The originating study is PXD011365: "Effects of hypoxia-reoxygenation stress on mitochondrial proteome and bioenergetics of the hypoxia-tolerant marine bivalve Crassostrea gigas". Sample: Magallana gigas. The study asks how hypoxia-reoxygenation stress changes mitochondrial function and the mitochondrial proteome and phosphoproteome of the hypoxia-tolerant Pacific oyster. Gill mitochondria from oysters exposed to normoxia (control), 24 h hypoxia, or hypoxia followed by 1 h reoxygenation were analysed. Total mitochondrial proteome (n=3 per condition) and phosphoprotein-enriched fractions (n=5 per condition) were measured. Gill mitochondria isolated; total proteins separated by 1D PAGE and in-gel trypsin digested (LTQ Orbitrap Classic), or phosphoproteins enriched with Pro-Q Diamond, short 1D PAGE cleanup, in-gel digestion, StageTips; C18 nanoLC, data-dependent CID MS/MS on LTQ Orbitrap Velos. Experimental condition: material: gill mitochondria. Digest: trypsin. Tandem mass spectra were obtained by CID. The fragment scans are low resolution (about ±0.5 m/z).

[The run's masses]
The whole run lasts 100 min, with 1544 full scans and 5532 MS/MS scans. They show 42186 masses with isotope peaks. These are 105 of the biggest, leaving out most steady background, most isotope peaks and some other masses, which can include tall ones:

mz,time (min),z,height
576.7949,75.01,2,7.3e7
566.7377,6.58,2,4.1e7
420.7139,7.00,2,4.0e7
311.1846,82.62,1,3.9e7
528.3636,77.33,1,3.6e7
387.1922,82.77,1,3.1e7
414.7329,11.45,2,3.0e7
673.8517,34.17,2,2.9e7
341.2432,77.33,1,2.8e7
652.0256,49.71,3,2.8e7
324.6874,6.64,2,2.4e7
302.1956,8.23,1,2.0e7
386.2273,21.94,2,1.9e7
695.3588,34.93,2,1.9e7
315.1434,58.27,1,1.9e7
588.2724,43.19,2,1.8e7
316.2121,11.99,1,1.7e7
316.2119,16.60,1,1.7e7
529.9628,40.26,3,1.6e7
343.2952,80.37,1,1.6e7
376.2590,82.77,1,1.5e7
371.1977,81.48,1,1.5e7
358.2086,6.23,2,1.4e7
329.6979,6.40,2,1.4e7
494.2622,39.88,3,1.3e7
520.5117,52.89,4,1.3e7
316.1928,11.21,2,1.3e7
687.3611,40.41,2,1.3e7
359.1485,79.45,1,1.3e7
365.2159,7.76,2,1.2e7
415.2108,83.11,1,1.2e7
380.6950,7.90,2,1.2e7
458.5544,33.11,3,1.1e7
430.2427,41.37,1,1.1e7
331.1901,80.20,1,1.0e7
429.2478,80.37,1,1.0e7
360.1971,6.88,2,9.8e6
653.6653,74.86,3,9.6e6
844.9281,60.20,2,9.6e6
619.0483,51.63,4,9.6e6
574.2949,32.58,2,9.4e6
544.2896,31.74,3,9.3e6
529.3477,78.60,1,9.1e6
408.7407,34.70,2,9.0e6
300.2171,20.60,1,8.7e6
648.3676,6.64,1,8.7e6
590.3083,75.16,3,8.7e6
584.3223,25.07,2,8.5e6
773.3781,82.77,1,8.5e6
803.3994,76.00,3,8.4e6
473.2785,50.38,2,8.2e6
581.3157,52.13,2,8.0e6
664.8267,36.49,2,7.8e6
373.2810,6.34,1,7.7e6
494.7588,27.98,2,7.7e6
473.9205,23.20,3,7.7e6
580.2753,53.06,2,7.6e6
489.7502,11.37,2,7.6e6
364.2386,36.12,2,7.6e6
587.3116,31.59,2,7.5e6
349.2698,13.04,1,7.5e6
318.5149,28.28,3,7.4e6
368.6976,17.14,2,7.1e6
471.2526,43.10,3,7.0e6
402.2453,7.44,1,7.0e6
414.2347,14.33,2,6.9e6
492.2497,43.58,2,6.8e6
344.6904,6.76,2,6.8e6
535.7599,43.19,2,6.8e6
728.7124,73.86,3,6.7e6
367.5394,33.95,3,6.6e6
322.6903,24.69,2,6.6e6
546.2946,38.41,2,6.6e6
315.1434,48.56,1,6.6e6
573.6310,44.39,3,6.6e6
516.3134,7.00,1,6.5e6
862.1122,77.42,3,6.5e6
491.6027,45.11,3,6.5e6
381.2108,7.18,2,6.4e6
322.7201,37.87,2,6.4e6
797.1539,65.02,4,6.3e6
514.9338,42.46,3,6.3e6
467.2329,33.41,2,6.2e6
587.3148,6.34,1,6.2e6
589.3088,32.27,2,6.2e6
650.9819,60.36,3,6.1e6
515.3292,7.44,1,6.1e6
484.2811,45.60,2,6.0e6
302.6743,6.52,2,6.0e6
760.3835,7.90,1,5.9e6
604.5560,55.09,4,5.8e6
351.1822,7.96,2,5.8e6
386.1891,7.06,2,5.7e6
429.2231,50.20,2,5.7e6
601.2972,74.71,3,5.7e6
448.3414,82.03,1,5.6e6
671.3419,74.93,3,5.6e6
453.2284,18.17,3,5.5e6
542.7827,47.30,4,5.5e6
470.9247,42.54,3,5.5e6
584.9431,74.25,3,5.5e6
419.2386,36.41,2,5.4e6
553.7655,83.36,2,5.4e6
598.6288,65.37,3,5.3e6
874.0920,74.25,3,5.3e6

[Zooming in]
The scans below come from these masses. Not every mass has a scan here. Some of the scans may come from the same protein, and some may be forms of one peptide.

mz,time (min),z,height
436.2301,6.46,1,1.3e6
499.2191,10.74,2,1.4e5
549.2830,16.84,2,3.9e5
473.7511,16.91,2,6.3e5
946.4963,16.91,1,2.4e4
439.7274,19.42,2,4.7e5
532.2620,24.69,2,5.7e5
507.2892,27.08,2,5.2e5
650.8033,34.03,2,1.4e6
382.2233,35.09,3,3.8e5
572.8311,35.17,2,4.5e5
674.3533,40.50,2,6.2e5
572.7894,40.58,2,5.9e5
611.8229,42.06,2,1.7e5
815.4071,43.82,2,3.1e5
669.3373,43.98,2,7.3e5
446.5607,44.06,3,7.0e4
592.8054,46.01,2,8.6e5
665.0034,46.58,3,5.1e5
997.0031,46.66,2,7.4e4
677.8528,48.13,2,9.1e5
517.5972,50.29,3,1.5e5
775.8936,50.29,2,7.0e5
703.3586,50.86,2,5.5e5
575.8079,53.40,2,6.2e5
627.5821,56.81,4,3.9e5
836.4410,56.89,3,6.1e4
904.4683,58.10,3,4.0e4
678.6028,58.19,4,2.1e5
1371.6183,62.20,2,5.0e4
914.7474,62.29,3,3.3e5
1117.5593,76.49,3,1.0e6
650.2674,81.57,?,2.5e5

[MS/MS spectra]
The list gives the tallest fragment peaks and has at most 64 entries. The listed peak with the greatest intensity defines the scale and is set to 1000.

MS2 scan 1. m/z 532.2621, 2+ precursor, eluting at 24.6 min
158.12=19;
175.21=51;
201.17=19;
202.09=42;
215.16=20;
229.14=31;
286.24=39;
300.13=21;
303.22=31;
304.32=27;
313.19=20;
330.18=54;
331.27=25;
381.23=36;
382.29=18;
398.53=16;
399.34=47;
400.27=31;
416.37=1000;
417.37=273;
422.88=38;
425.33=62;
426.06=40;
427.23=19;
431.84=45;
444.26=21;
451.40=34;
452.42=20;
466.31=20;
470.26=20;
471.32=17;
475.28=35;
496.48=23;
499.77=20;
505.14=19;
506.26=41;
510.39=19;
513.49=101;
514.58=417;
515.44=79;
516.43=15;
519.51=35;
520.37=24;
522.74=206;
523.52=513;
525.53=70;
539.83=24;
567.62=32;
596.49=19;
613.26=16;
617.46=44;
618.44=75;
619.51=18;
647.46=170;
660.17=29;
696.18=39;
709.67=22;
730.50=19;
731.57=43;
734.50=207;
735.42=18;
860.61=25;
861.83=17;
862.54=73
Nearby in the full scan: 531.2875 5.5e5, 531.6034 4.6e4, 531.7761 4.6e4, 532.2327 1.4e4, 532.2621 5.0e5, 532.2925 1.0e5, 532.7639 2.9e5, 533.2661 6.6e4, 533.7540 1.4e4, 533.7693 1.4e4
Assigned peaks:
y1 175.21
y3 451.40
y5 647.46
y6 734.50
y7 862.54
y7^2 431.84
b2 202.09
b3 330.18
y2-H2O 286.24
b3-NH3 313.19
b4-H2O 399.34
precursor-H2O^2 523.52
y6 isotope 735.42
Peptide candidates:
  NSQSPVFER - 0.99

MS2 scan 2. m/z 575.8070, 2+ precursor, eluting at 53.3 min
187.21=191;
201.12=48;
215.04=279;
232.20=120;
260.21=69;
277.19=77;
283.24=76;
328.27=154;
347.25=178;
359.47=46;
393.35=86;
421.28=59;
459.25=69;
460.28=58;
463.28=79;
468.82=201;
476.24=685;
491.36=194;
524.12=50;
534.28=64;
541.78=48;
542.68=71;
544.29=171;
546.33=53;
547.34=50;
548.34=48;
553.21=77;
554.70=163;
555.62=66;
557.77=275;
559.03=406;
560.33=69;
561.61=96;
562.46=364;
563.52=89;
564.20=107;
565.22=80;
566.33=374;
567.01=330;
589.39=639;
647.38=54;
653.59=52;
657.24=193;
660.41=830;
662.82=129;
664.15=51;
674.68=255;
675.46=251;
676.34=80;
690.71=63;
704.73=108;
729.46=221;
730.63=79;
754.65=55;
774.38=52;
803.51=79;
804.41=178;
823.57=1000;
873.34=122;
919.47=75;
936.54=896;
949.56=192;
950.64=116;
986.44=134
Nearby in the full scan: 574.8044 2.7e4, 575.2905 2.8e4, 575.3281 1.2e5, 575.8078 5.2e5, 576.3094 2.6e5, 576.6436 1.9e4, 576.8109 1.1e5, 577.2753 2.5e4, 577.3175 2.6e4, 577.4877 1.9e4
Assigned peaks:
y2 232.20
y3 347.25
y4 476.24
y5 589.39
y6 660.41
y7 823.57
y8 936.54
y8^2 468.82
b3 328.27
b4 491.36
b5 562.46
b7 804.41
y4-NH3 459.25
b5-H2O 544.29
a2 187.21
a4 463.28
precursor-H2O^2 566.33
b5 isotope 563.52
Peptide candidates:
  TLLYAIEDGR - 0.99

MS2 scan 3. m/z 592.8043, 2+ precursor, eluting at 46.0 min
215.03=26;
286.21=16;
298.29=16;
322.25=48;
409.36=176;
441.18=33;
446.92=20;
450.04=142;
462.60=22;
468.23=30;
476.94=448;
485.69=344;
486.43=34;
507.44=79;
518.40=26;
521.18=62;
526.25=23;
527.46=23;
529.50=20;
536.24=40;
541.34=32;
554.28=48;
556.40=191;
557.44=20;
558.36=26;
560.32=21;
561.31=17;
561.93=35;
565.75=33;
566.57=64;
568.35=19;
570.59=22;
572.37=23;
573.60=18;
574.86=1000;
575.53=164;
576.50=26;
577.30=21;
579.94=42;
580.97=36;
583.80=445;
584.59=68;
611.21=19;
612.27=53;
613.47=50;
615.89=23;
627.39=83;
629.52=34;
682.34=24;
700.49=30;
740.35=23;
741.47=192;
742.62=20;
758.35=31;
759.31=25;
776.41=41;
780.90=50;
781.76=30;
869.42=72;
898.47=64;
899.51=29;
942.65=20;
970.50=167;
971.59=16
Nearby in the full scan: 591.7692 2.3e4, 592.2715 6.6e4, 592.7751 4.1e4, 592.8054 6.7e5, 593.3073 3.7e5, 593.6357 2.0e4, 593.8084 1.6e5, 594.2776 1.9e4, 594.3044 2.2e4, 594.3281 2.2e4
Assigned peaks:
y2 322.25
y3 409.36
y4 556.40
y5 627.39
y6 741.47
y7 869.42
y8 970.50
y8^2 485.69
b5 558.36
b6 629.52
b7 776.41
y8-H2O^2 476.94
b5-NH3 541.34
b6-NH3 612.27
b7-H2O 758.35
precursor-H2O^2 583.80
y4 isotope 557.44
y6 isotope 742.62
y8 isotope 971.59
Peptide candidates:
  LTTQNAFSFR - 0.99

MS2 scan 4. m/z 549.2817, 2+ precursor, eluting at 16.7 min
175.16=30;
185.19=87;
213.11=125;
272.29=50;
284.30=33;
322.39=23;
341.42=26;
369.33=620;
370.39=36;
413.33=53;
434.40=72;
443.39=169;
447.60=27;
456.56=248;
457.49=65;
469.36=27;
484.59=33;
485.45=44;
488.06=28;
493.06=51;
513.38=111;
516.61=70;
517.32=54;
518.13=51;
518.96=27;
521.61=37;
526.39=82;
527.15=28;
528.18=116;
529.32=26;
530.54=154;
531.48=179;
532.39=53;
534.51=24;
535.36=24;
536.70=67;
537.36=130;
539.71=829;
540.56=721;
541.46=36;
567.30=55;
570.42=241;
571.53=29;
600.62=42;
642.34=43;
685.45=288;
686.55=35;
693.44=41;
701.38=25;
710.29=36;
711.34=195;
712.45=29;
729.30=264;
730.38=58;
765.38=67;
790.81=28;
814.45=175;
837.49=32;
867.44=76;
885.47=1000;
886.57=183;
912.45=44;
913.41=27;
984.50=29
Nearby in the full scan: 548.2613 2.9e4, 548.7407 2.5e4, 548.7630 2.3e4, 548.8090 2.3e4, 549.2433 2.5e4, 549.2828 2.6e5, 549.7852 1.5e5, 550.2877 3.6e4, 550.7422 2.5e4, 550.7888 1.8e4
Assigned peaks:
y1 175.16
y2 272.29
y3 369.33
y5 513.38
y6 570.42
y7 685.45
y8 814.45
y9 885.47
y9^2 443.39
y10 984.50
b2 213.11
b3 284.30
b4 413.33
b7 642.34
b8 729.30
y9-H2O 867.44
b6-H2O 567.30
b8-H2O 711.34
a2 185.19
y3 isotope 370.39
y6 isotope 571.53
y7 isotope 686.55
b8-H2O isotope 712.45
b8 isotope 730.38
y9 isotope 886.57
Peptide candidates:
  IVAEDGGSPPR - 0.99

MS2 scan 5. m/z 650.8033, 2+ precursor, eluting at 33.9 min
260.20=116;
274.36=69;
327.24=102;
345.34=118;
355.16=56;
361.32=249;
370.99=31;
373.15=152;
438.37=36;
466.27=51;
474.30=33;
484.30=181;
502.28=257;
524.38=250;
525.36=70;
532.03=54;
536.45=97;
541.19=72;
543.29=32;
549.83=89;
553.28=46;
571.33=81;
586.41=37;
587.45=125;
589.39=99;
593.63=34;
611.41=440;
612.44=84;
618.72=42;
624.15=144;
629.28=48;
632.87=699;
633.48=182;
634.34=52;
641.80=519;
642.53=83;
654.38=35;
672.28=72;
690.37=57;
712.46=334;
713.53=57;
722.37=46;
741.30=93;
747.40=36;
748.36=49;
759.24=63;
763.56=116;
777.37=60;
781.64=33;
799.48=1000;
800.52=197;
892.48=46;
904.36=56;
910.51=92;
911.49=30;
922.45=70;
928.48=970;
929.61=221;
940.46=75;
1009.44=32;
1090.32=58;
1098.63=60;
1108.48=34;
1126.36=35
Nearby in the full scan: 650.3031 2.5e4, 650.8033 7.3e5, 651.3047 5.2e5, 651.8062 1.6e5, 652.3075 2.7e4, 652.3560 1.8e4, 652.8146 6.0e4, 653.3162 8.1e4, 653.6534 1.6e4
Assigned peaks:
y2 274.36
y3 361.32
y4 524.38
y5 611.41
y6 712.46
y7 799.48
y8 928.48
y10^2 549.83
b3 260.20
b4 373.15
b5 502.28
b6 589.39
b7 690.37
b8 777.37
b9 940.46
y8-H2O 910.51
b4-H2O 355.16
b5-H2O 484.30
b6-H2O 571.33
b7-H2O 672.28
b9-H2O 922.45
b10-H2O 1009.44
b11-H2O 1108.48
a4 345.34
a5 474.30
precursor-H2O^2 641.80
y4 isotope 525.36
y5 isotope 612.44
y6 isotope 713.53
y7 isotope 800.52
y8 isotope 929.61
Peptide candidates:
  SDGLESTSYSVR - 0.99

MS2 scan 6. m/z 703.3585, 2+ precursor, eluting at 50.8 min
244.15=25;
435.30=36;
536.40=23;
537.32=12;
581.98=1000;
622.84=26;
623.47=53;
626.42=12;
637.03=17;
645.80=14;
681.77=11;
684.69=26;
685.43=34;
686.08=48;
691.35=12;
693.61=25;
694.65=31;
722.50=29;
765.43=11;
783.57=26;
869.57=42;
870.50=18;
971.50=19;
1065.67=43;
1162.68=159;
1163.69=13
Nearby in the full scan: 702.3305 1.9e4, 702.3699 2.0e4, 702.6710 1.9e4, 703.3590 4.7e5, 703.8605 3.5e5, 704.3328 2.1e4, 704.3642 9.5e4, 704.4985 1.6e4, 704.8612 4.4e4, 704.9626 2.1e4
Assigned peaks:
y3 435.30
y4 536.40
y5 623.47
y6 722.50
y7 869.57
y9 1065.67
y10 1162.68
y10^2 581.98
b2 244.15
b7 783.57
b8 870.50
b9 971.50
b7-H2O 765.43
precursor-H2O^2 694.65
y10 isotope 1163.69
Peptide candidates:
  DQPPVFVSTPYR - 0.99

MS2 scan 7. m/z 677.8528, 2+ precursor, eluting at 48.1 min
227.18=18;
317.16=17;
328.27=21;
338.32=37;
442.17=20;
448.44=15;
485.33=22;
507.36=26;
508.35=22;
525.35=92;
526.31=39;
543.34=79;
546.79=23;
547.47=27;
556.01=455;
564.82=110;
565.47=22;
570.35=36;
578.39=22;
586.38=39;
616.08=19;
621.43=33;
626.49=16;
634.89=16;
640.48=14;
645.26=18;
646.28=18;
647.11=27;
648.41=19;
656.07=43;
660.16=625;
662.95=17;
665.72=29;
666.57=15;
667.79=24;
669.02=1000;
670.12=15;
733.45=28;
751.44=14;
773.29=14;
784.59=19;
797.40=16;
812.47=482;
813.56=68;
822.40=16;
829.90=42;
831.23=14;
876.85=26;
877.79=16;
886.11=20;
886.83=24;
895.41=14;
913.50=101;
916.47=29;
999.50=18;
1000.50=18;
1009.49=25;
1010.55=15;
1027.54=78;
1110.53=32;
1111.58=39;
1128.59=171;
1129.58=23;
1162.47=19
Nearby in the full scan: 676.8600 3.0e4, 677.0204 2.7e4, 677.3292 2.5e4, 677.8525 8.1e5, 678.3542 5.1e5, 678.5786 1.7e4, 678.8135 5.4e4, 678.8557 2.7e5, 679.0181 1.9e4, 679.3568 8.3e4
Assigned peaks:
y2 338.32
y3 485.33
y4 586.38
y6 812.47
y7 913.50
y8 1027.54
y9 1128.59
y9^2 564.82
y10^2 621.43
b3 328.27
b4 442.17
b5 543.34
y8-H2O 1009.49
y9-H2O 1110.53
y9-NH3 1111.58
y9-H2O^2 556.01
b5-H2O 525.35
precursor-H2O^2 669.02
y6 isotope 813.56
y9 isotope 1129.58
Peptide candidates:
  LLTNTPETFYR - 0.99

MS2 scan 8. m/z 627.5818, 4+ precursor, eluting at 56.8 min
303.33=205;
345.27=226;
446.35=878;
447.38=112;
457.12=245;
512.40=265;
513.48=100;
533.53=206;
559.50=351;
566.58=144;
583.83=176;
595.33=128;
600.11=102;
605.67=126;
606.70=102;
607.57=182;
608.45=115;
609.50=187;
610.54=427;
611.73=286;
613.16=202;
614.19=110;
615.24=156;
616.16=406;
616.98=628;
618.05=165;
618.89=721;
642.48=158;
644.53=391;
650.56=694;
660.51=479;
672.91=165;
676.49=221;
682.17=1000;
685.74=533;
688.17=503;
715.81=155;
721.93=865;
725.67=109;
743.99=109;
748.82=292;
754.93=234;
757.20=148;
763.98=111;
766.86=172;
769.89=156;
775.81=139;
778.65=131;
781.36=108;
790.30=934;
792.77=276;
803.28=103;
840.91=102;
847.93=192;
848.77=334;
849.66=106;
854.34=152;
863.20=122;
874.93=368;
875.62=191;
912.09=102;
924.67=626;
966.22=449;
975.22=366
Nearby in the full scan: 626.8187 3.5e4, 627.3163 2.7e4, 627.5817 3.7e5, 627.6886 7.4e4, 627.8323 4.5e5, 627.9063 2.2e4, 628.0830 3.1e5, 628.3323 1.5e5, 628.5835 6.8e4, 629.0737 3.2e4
Assigned peaks:
y3 345.27
y4 446.35
y5 559.50
y6 660.51
b16^2 874.93
b17^2 924.67
b17^3 616.98
b18^2 975.22
b18^3 650.56
b19^3 688.17
b20^3 721.93
y6-H2O 642.48
b18-H2O^2 966.22
y4 isotope 447.38
Peptide candidates:
  ISAFDSRDPSKNTLTDVTITVAR - 0.99

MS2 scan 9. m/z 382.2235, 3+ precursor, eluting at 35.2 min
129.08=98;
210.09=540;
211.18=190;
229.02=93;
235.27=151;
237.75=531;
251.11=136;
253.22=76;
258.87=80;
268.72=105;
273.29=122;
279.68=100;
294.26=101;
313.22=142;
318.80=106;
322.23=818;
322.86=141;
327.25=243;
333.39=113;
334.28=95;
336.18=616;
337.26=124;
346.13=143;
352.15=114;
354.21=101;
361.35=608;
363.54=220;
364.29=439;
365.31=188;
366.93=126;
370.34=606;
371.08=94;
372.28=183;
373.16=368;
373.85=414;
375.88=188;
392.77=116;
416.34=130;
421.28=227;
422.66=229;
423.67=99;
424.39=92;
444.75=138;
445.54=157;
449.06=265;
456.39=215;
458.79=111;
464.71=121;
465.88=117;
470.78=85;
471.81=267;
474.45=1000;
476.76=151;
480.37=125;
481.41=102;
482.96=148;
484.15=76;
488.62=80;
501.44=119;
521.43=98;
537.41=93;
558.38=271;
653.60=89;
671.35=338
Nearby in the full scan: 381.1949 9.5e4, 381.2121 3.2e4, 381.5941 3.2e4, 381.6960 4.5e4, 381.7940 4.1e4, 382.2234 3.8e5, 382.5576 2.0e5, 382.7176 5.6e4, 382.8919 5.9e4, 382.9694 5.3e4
Assigned peaks:
y3 361.35
y4 474.45
y4^2 237.75
y5^2 294.26
y6^2 322.86
y8^2 444.75
b3 372.28
b5 558.38
b5^2 279.68
b6 671.35
b6^2 336.18
b7^2 392.77
y4-H2O 456.39
Peptide candidates:
  KQDEGLLTIK - 0.99

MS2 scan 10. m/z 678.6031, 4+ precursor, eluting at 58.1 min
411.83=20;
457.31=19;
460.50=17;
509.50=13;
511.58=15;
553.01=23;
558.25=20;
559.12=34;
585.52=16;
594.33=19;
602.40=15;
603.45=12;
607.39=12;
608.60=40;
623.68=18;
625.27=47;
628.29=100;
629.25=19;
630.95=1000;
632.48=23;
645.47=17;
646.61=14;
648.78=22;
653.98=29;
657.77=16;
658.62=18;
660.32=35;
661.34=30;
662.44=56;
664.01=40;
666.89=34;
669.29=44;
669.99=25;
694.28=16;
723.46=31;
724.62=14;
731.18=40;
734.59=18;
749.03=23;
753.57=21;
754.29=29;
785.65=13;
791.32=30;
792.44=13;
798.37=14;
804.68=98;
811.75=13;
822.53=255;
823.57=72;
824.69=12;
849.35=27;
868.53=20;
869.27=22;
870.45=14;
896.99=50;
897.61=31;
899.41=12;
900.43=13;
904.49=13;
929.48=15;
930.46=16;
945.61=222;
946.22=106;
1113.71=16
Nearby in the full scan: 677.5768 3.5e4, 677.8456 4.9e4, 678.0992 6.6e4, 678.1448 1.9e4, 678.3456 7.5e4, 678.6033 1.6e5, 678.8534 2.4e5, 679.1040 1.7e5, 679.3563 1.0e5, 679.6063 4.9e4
Assigned peaks:
y14^2 731.18
y15^2 804.68
y16^2 868.53
y17^2 896.99
y18^2 945.61
y18^3 630.95
b7 723.46
b8 822.53
b8^2 411.83
b11^2 553.01
b14^2 749.03
b7 isotope 724.62
b8 isotope 823.57
Peptide candidates:
  KPLTAPDVPGQFNMVVAATDSGRPSR - 0.99

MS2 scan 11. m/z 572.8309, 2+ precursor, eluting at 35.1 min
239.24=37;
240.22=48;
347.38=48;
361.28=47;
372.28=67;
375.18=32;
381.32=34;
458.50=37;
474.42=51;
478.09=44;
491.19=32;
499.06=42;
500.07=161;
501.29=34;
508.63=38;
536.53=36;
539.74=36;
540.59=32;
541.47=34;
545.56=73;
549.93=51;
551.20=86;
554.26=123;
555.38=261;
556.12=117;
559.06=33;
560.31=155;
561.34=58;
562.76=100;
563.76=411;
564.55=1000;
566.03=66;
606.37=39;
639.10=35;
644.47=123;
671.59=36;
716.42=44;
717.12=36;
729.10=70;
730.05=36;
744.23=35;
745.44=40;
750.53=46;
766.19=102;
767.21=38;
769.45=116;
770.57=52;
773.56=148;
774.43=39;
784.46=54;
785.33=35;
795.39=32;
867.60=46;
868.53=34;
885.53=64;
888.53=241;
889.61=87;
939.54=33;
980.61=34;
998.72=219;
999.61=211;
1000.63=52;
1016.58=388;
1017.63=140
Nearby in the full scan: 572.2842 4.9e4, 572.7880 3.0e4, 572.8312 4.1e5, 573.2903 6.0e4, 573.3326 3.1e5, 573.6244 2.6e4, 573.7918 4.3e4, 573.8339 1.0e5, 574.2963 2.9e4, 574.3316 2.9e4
The same neutral mass as scan 9, in a different charge state and at about the same time. Shared peaks include that scan's b3, y3 and y4.
Assigned peaks:
y3 361.28
y4 474.42
y6 644.47
y7 773.56
y8 888.53
y9 1016.58
b3 372.28
b7 784.46
b8 885.53
b9 998.72
b2-H2O 239.24
b2-NH3 240.22
b8-H2O 867.60
b9-H2O 980.61
b9^2 or y9-H2O^2 500.07
precursor-H2O^2 563.76
y7 isotope 774.43
b7 isotope 785.33
y8 isotope 889.61
y9 isotope 1017.63
Peptide candidates:
  KQDEGLLTIK - 0.99

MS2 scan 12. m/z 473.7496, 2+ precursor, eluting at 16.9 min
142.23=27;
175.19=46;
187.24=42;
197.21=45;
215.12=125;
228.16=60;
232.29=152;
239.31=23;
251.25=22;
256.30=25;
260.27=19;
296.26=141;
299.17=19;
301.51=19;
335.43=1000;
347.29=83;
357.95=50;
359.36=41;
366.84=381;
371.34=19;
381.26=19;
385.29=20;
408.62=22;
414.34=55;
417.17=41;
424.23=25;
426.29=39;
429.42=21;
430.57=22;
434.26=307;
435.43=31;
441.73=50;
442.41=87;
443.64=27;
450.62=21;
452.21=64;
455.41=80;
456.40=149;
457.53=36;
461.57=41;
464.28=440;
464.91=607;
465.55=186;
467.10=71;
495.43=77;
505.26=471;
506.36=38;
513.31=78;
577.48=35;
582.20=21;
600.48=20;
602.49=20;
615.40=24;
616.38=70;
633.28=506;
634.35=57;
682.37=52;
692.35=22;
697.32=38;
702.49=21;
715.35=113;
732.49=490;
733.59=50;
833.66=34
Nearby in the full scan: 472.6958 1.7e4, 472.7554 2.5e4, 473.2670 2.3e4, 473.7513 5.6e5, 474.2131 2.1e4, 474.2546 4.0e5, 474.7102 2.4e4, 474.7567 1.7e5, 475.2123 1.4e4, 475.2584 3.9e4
Assigned peaks:
y1 175.19
y2 232.29
y3 347.29
y4 434.26
y5 505.26
y6 633.28
y7 732.49
y7^2 366.84
b2 215.12
b4 442.41
b5 513.31
b6 600.48
b7 715.35
y6-H2O 615.40
y6-NH3 616.38
b2-H2O 197.21
b3-H2O 296.26
b4-H2O 424.23
b5-H2O 495.43
b7-H2O 697.32
a2 187.24
precursor-H2O^2 464.91
y4 isotope 435.43
y5 isotope 506.36
y6 isotope 634.35
y7 isotope 733.59
Peptide candidates:
  LTVQASDGR - 0.99

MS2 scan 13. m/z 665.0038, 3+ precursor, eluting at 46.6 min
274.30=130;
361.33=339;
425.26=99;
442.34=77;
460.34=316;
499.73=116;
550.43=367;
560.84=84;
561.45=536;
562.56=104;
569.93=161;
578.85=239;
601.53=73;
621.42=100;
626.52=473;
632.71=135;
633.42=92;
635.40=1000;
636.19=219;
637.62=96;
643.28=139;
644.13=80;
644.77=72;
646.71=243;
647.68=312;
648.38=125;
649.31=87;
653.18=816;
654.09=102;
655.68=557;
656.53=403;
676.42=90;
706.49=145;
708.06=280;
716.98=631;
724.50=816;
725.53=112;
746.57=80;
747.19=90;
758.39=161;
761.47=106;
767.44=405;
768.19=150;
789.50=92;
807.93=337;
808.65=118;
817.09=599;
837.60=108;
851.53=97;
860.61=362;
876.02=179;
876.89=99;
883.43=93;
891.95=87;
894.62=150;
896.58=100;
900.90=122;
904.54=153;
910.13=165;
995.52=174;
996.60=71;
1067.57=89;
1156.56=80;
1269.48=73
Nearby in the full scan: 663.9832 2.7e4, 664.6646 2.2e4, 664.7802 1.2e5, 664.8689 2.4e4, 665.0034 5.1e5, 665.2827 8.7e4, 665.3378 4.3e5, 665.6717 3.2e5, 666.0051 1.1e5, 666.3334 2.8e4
Assigned peaks:
y2 274.30
y3 361.33
y4 460.34
y5 561.45
y6 724.50
y7 837.60
y8 894.62
y9 995.52
y12^2 648.38
b8 883.43
b9^2 499.73
b10^2 550.43
b11 1156.56
b11^2 578.85
b12^2 635.40
b13^2 716.98
b14^2 767.44
b15^2 817.09
b16^2 860.61
b11-H2O^2 569.93
b12-H2O^2 626.52
b13-H2O^2 708.06
b15-H2O^2 807.93
b16-H2O^2 851.53
b17^2 or y17-H2O^2 910.13
y5 isotope 562.56
y6 isotope 725.53
y9 isotope 996.60
Peptide candidates:
  RPLTDDNADTGLYTVSVR - 0.99

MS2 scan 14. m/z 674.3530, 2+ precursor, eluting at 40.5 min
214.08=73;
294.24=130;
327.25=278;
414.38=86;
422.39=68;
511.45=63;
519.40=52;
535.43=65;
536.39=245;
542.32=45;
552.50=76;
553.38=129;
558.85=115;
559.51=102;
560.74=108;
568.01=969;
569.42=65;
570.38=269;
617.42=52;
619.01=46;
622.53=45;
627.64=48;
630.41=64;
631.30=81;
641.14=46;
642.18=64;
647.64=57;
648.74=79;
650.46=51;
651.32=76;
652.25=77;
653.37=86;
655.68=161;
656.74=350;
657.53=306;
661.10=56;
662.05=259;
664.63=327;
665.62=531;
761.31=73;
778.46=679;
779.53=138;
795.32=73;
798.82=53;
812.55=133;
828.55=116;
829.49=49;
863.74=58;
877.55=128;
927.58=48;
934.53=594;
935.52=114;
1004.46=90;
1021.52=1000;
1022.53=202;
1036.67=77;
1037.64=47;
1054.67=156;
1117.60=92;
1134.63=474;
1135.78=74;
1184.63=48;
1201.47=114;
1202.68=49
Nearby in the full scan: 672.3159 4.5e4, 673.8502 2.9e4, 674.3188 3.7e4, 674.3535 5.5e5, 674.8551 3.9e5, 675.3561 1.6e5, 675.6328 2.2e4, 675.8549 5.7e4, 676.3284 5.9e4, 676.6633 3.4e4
Assigned peaks:
y2 294.24
y3 422.39
y4 536.39
y6 778.46
y7 877.55
y8 934.53
y9 1021.52
y9^2 511.45
y10 1134.63
y10^2 568.01
y11^2 617.42
b2 214.08
b3 327.25
b4 414.38
b6 570.38
b8 812.55
b10 1054.67
y4-NH3 519.40
y9-NH3 1004.46
y10-NH3 1117.60
y10-H2O^2 558.85
b6-H2O 552.50
b6-NH3 553.38
b10-H2O 1036.67
b11-NH3 1184.63
precursor-H2O^2 665.62
y6 isotope 779.53
y8 isotope 935.52
y9 isotope 1022.53
y10 isotope 1135.78
Peptide candidates:
  NVLSGVNQNQFK - 0.99

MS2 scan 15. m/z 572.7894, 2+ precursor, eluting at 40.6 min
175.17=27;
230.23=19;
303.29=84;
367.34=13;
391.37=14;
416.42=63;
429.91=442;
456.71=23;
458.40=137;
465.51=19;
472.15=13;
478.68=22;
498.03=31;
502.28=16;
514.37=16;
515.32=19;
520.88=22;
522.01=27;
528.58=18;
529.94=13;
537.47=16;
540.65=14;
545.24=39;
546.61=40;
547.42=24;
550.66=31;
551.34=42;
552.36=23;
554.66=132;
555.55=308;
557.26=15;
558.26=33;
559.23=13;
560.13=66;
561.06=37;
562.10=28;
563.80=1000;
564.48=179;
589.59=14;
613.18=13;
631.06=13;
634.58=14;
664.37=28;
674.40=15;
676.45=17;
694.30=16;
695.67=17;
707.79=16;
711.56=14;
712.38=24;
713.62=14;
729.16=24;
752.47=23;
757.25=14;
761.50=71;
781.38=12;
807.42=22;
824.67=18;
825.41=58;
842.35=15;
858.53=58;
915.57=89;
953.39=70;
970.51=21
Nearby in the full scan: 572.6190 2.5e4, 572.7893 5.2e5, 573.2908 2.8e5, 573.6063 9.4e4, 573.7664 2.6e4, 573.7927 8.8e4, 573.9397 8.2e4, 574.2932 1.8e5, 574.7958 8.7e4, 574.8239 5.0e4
Assigned peaks:
y1 175.17
y2 303.29
y3 416.42
y5 664.37
y6 761.50
y7 858.53
y7^2 429.91
y8 915.57
y8^2 458.40
b9 970.51
b7-NH3 712.38
b8-NH3 825.41
precursor-H2O^2 563.80
Peptide candidates:
  DNGPPTFIQR - 0.99

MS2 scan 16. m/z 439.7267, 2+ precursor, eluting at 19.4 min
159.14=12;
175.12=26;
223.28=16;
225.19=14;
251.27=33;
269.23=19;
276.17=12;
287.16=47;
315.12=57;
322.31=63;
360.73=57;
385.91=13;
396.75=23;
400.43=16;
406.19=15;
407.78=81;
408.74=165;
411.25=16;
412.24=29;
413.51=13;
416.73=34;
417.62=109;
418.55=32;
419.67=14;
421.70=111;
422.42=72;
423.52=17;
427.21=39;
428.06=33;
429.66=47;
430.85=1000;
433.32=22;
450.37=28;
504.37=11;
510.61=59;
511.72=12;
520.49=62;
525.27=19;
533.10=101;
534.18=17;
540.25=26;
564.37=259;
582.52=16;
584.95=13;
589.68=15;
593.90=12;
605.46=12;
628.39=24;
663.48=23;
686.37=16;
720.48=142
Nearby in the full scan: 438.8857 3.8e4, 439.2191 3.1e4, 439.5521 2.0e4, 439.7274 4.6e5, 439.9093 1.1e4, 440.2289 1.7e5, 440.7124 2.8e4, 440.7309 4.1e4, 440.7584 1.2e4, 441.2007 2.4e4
Assigned peaks:
y1 175.12
y2 322.31
y3 450.37
y4 564.37
y5 663.48
y6 720.48
y6^2 360.73
b4 315.12
y3-NH3 433.32
b5-NH3 412.24
b6-NH3 540.25
precursor-H2O^2 430.85
Peptide candidates:
  GTGVNQFR - 0.99

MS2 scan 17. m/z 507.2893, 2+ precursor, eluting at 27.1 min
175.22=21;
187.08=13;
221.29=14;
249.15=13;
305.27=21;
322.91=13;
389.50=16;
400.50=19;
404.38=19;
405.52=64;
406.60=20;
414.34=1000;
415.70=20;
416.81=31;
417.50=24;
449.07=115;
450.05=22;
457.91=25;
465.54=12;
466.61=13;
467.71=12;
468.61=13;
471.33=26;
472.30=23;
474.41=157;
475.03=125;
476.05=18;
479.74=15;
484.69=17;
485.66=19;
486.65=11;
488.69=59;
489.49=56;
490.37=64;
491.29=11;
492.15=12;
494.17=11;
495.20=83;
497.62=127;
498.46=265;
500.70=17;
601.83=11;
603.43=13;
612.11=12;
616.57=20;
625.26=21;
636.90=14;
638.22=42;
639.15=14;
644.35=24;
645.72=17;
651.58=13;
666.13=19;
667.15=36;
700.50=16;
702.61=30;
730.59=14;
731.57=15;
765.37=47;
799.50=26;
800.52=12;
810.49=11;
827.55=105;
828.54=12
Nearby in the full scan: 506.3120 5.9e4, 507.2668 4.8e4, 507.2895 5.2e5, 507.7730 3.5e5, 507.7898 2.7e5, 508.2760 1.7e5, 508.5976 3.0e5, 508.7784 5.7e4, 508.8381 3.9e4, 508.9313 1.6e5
Assigned peaks:
y1 175.22
y6 616.57
y8 827.55
y8^2 414.34
y9^2 457.91
b7 625.26
y4-NH3 471.33
y9-H2O^2 449.07
precursor-H2O^2 498.46
y8 isotope 828.54
Peptide candidates:
  VSPNGAVTLR - 0.99

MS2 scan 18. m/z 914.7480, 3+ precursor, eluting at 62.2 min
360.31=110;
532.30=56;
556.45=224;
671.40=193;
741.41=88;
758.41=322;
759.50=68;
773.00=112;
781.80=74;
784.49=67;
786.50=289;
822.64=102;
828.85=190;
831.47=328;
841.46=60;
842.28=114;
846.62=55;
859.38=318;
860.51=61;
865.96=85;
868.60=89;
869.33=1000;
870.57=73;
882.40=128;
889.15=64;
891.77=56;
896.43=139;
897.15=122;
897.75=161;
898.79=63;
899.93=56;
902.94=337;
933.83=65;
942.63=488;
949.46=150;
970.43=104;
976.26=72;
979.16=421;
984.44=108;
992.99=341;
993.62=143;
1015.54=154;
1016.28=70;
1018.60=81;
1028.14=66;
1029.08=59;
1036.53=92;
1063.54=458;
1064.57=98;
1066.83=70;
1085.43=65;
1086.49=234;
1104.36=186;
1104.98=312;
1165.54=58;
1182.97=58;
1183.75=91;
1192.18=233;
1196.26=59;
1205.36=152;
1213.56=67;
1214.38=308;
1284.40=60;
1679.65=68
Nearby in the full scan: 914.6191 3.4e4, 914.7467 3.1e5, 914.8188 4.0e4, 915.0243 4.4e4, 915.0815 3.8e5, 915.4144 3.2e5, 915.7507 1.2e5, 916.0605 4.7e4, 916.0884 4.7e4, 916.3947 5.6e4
Assigned peaks:
y3 360.31
y5 556.45
y6 671.40
y7 786.50
y8 949.46
y9 1063.54
y9^2 532.30
y17^2 942.63
y18^2 992.99
y19^2 1066.83
y21^2 1165.54
y22^2 1214.38
b7 758.41
b8 859.38
b17^2 897.75
b18^2 979.16
b19^2 1036.53
b22^2 1192.18
b7-NH3 741.41
b8-H2O 841.46
b15-H2O^2 781.80
b22-H2O^2 1182.97
b16-H2O^2 or a8 831.47
y18-NH3^2 or y18-H2O^2 984.44
b7 isotope 759.50
b8 isotope 860.51
y9 isotope 1064.57
Peptide candidates:
  NSNPPTFTPDSFSTSVNYDDPVGQR - 0.90

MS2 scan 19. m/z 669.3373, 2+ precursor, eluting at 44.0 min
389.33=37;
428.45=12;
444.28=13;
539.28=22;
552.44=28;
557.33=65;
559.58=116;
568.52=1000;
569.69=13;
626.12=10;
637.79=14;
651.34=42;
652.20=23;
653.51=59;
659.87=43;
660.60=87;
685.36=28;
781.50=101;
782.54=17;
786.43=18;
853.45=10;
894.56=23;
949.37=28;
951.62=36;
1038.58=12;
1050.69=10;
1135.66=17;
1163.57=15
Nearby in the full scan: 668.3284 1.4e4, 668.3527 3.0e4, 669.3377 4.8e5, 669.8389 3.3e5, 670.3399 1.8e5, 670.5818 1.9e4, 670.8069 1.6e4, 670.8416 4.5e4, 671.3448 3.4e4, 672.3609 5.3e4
Assigned peaks:
y3 389.33
y4 552.44
y5 653.51
y6 781.50
y7 894.56
y8 951.62
y10^2 568.52
b5 444.28
b6 557.33
b7 685.36
b8 786.43
b9 949.37
y10-H2O^2 559.58
b6-H2O 539.28
precursor-H2O^2 660.60
y6 isotope 782.54
Peptide candidates:
  SDPSGLQTYTLR - 0.99

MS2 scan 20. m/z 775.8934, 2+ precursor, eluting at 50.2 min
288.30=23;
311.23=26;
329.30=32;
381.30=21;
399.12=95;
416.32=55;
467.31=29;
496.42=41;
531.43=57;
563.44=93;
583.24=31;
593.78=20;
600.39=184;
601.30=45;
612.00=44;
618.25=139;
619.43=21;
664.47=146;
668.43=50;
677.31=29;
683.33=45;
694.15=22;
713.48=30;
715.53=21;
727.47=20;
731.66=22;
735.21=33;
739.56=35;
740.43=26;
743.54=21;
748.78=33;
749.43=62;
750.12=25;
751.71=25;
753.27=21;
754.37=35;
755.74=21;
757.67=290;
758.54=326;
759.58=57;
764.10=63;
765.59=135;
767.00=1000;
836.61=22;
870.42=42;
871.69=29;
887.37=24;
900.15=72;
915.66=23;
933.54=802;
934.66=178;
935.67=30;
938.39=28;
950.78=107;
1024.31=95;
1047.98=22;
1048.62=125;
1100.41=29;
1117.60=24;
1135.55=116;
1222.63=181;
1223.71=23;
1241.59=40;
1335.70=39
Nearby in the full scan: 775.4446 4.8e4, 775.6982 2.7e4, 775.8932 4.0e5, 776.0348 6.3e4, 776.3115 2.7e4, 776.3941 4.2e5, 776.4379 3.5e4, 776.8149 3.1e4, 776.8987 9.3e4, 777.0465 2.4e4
Assigned peaks:
y2 288.30
y4 563.44
y5 664.47
y6 765.59
y7 836.61
y8 933.54
y8^2 467.31
y9 1048.62
y11 1222.63
y11^2 612.00
y12 1335.70
y12^2 668.43
b3 329.30
b6 618.25
b7 715.53
b9 887.37
y8-H2O 915.66
b3-H2O 311.23
b4-NH3 399.12
b6-H2O 600.39
b9-NH3 870.42
b11 or y10 1135.55
precursor-H2O^2 767.00
b6 isotope 619.43
y8 isotope 934.66
y11 isotope 1223.71
Peptide candidates:
  QSISSDPATTFQLR - 0.99

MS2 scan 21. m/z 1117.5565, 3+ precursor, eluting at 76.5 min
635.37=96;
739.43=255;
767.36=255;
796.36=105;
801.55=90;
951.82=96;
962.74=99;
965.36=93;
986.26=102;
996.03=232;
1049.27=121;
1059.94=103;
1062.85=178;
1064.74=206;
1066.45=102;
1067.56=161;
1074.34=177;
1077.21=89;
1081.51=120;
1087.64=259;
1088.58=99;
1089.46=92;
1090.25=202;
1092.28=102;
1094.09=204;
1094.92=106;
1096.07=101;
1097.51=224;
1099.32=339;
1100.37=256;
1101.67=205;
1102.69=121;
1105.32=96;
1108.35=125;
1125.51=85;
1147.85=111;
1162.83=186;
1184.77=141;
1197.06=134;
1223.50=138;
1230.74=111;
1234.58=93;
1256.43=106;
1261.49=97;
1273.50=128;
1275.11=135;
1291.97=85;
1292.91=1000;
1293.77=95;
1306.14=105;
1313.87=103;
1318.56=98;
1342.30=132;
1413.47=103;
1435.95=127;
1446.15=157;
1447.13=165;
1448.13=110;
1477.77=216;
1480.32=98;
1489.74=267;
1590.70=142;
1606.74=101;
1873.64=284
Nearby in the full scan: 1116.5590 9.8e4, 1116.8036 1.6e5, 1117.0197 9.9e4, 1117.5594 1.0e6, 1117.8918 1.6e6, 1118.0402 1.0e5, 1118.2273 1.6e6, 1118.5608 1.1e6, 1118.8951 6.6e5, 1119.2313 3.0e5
Assigned peaks:
y5 635.37
y13 1477.77
y14 1590.70
y14^2 796.36
y19^2 1064.74
y23^2 1292.91
y24^2 1342.30
y26^2 1480.32
b6 767.36
b10 1223.50
b17^2 986.26
b18^2 1059.94
b26^2 1489.74
a9 1066.45
y13^2 or a6 739.43
Peptide candidates:
  DYIFEVPETEPVNNIIPFASIQAQDFPTR - 0.90

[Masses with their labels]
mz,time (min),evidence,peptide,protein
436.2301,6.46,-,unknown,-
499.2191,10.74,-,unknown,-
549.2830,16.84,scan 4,IVAEDGGSPPR,Protocadherin Fat 4 (K1QB61)
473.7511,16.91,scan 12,LTVQASDGR,Protocadherin Fat 4 (K1QB61)
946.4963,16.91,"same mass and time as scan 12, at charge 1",LTVQASDGR,Protocadherin Fat 4 (K1QB61)
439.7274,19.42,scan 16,GTGVNQFR,Protocadherin Fat 4 (K1QB61)
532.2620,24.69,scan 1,NSQSPVFER,Protocadherin Fat 4 (K1QB61)
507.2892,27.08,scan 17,VSPNGAVTLR,Protocadherin Fat 4 (K1QB61)
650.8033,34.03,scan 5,SDGLESTSYSVR,Protocadherin Fat 4 (K1QB61)
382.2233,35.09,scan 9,KQDEGLLTIK,Protocadherin Fat 4 (K1QB61)
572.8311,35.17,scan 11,KQDEGLLTIK,Protocadherin Fat 4 (K1QB61)
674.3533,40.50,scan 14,NVLSGVNQNQFK,Protocadherin Fat 4 (K1QB61)
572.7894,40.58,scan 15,DNGPPTFIQR,Protocadherin Fat 4 (K1QB61)
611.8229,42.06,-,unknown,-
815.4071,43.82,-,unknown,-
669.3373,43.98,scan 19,SDPSGLQTYTLR,Protocadherin Fat 4 (K1QB61)
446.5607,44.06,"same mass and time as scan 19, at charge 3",SDPSGLQTYTLR,Protocadherin Fat 4 (K1QB61)
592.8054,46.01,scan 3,LTTQNAFSFR,a variant or close relative of Protocadherin Fat 4 (K1QB61)
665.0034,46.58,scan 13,RPLTDDNADTGLYTVSVR,Protocadherin Fat 4 (K1QB61)
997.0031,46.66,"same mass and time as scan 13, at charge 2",RPLTDDNADTGLYTVSVR,Protocadherin Fat 4 (K1QB61)
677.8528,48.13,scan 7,LLTNTPETFYR,Protocadherin Fat 4 (K1QB61)
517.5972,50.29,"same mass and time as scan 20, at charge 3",QSISSDPATTFQLR,Protocadherin Fat 4 (K1QB61)
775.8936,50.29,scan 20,QSISSDPATTFQLR,Protocadherin Fat 4 (K1QB61)
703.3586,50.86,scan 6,DQPPVFVSTPYR,Protocadherin Fat 4 (K1QB61)
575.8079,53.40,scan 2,TLLYAIEDGR,Protocadherin Fat 4 (K1QB61)
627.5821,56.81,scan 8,ISAFDSRDPSKNTLTDVTITVAR,Protocadherin Fat 4 (K1QB61)
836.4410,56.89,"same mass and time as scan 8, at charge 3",ISAFDSRDPSKNTLTDVTITVAR,Protocadherin Fat 4 (K1QB61)
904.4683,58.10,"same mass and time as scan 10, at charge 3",KPLTAPDVPGQFNMVVAATDSGRPSR,Protocadherin Fat 4 (K1QB61)
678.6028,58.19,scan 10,KPLTAPDVPGQFNMVVAATDSGRPSR,Protocadherin Fat 4 (K1QB61)
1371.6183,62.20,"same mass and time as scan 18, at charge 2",NSNPPTFTPDSFSTSVNYDDPVGQR,Protocadherin Fat 4 (K1QB61)
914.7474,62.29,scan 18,NSNPPTFTPDSFSTSVNYDDPVGQR,Protocadherin Fat 4 (K1QB61)
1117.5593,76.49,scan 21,DYIFEVPETEPVNNIIPFASIQAQDFPTR,Protocadherin Fat 4 (K1QB61)
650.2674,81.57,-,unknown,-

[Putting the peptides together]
- Scans 1, 2, 3, 4, 5, 6, 7, 8, 9, 10, 11, 12, 13, 14, 15, 16, 17, 18, 19, 20 and 21: 20 peptides of Protocadherin Fat 4 (CGI_10011029, K1QB61, Magallana gigas) or of its close relatives.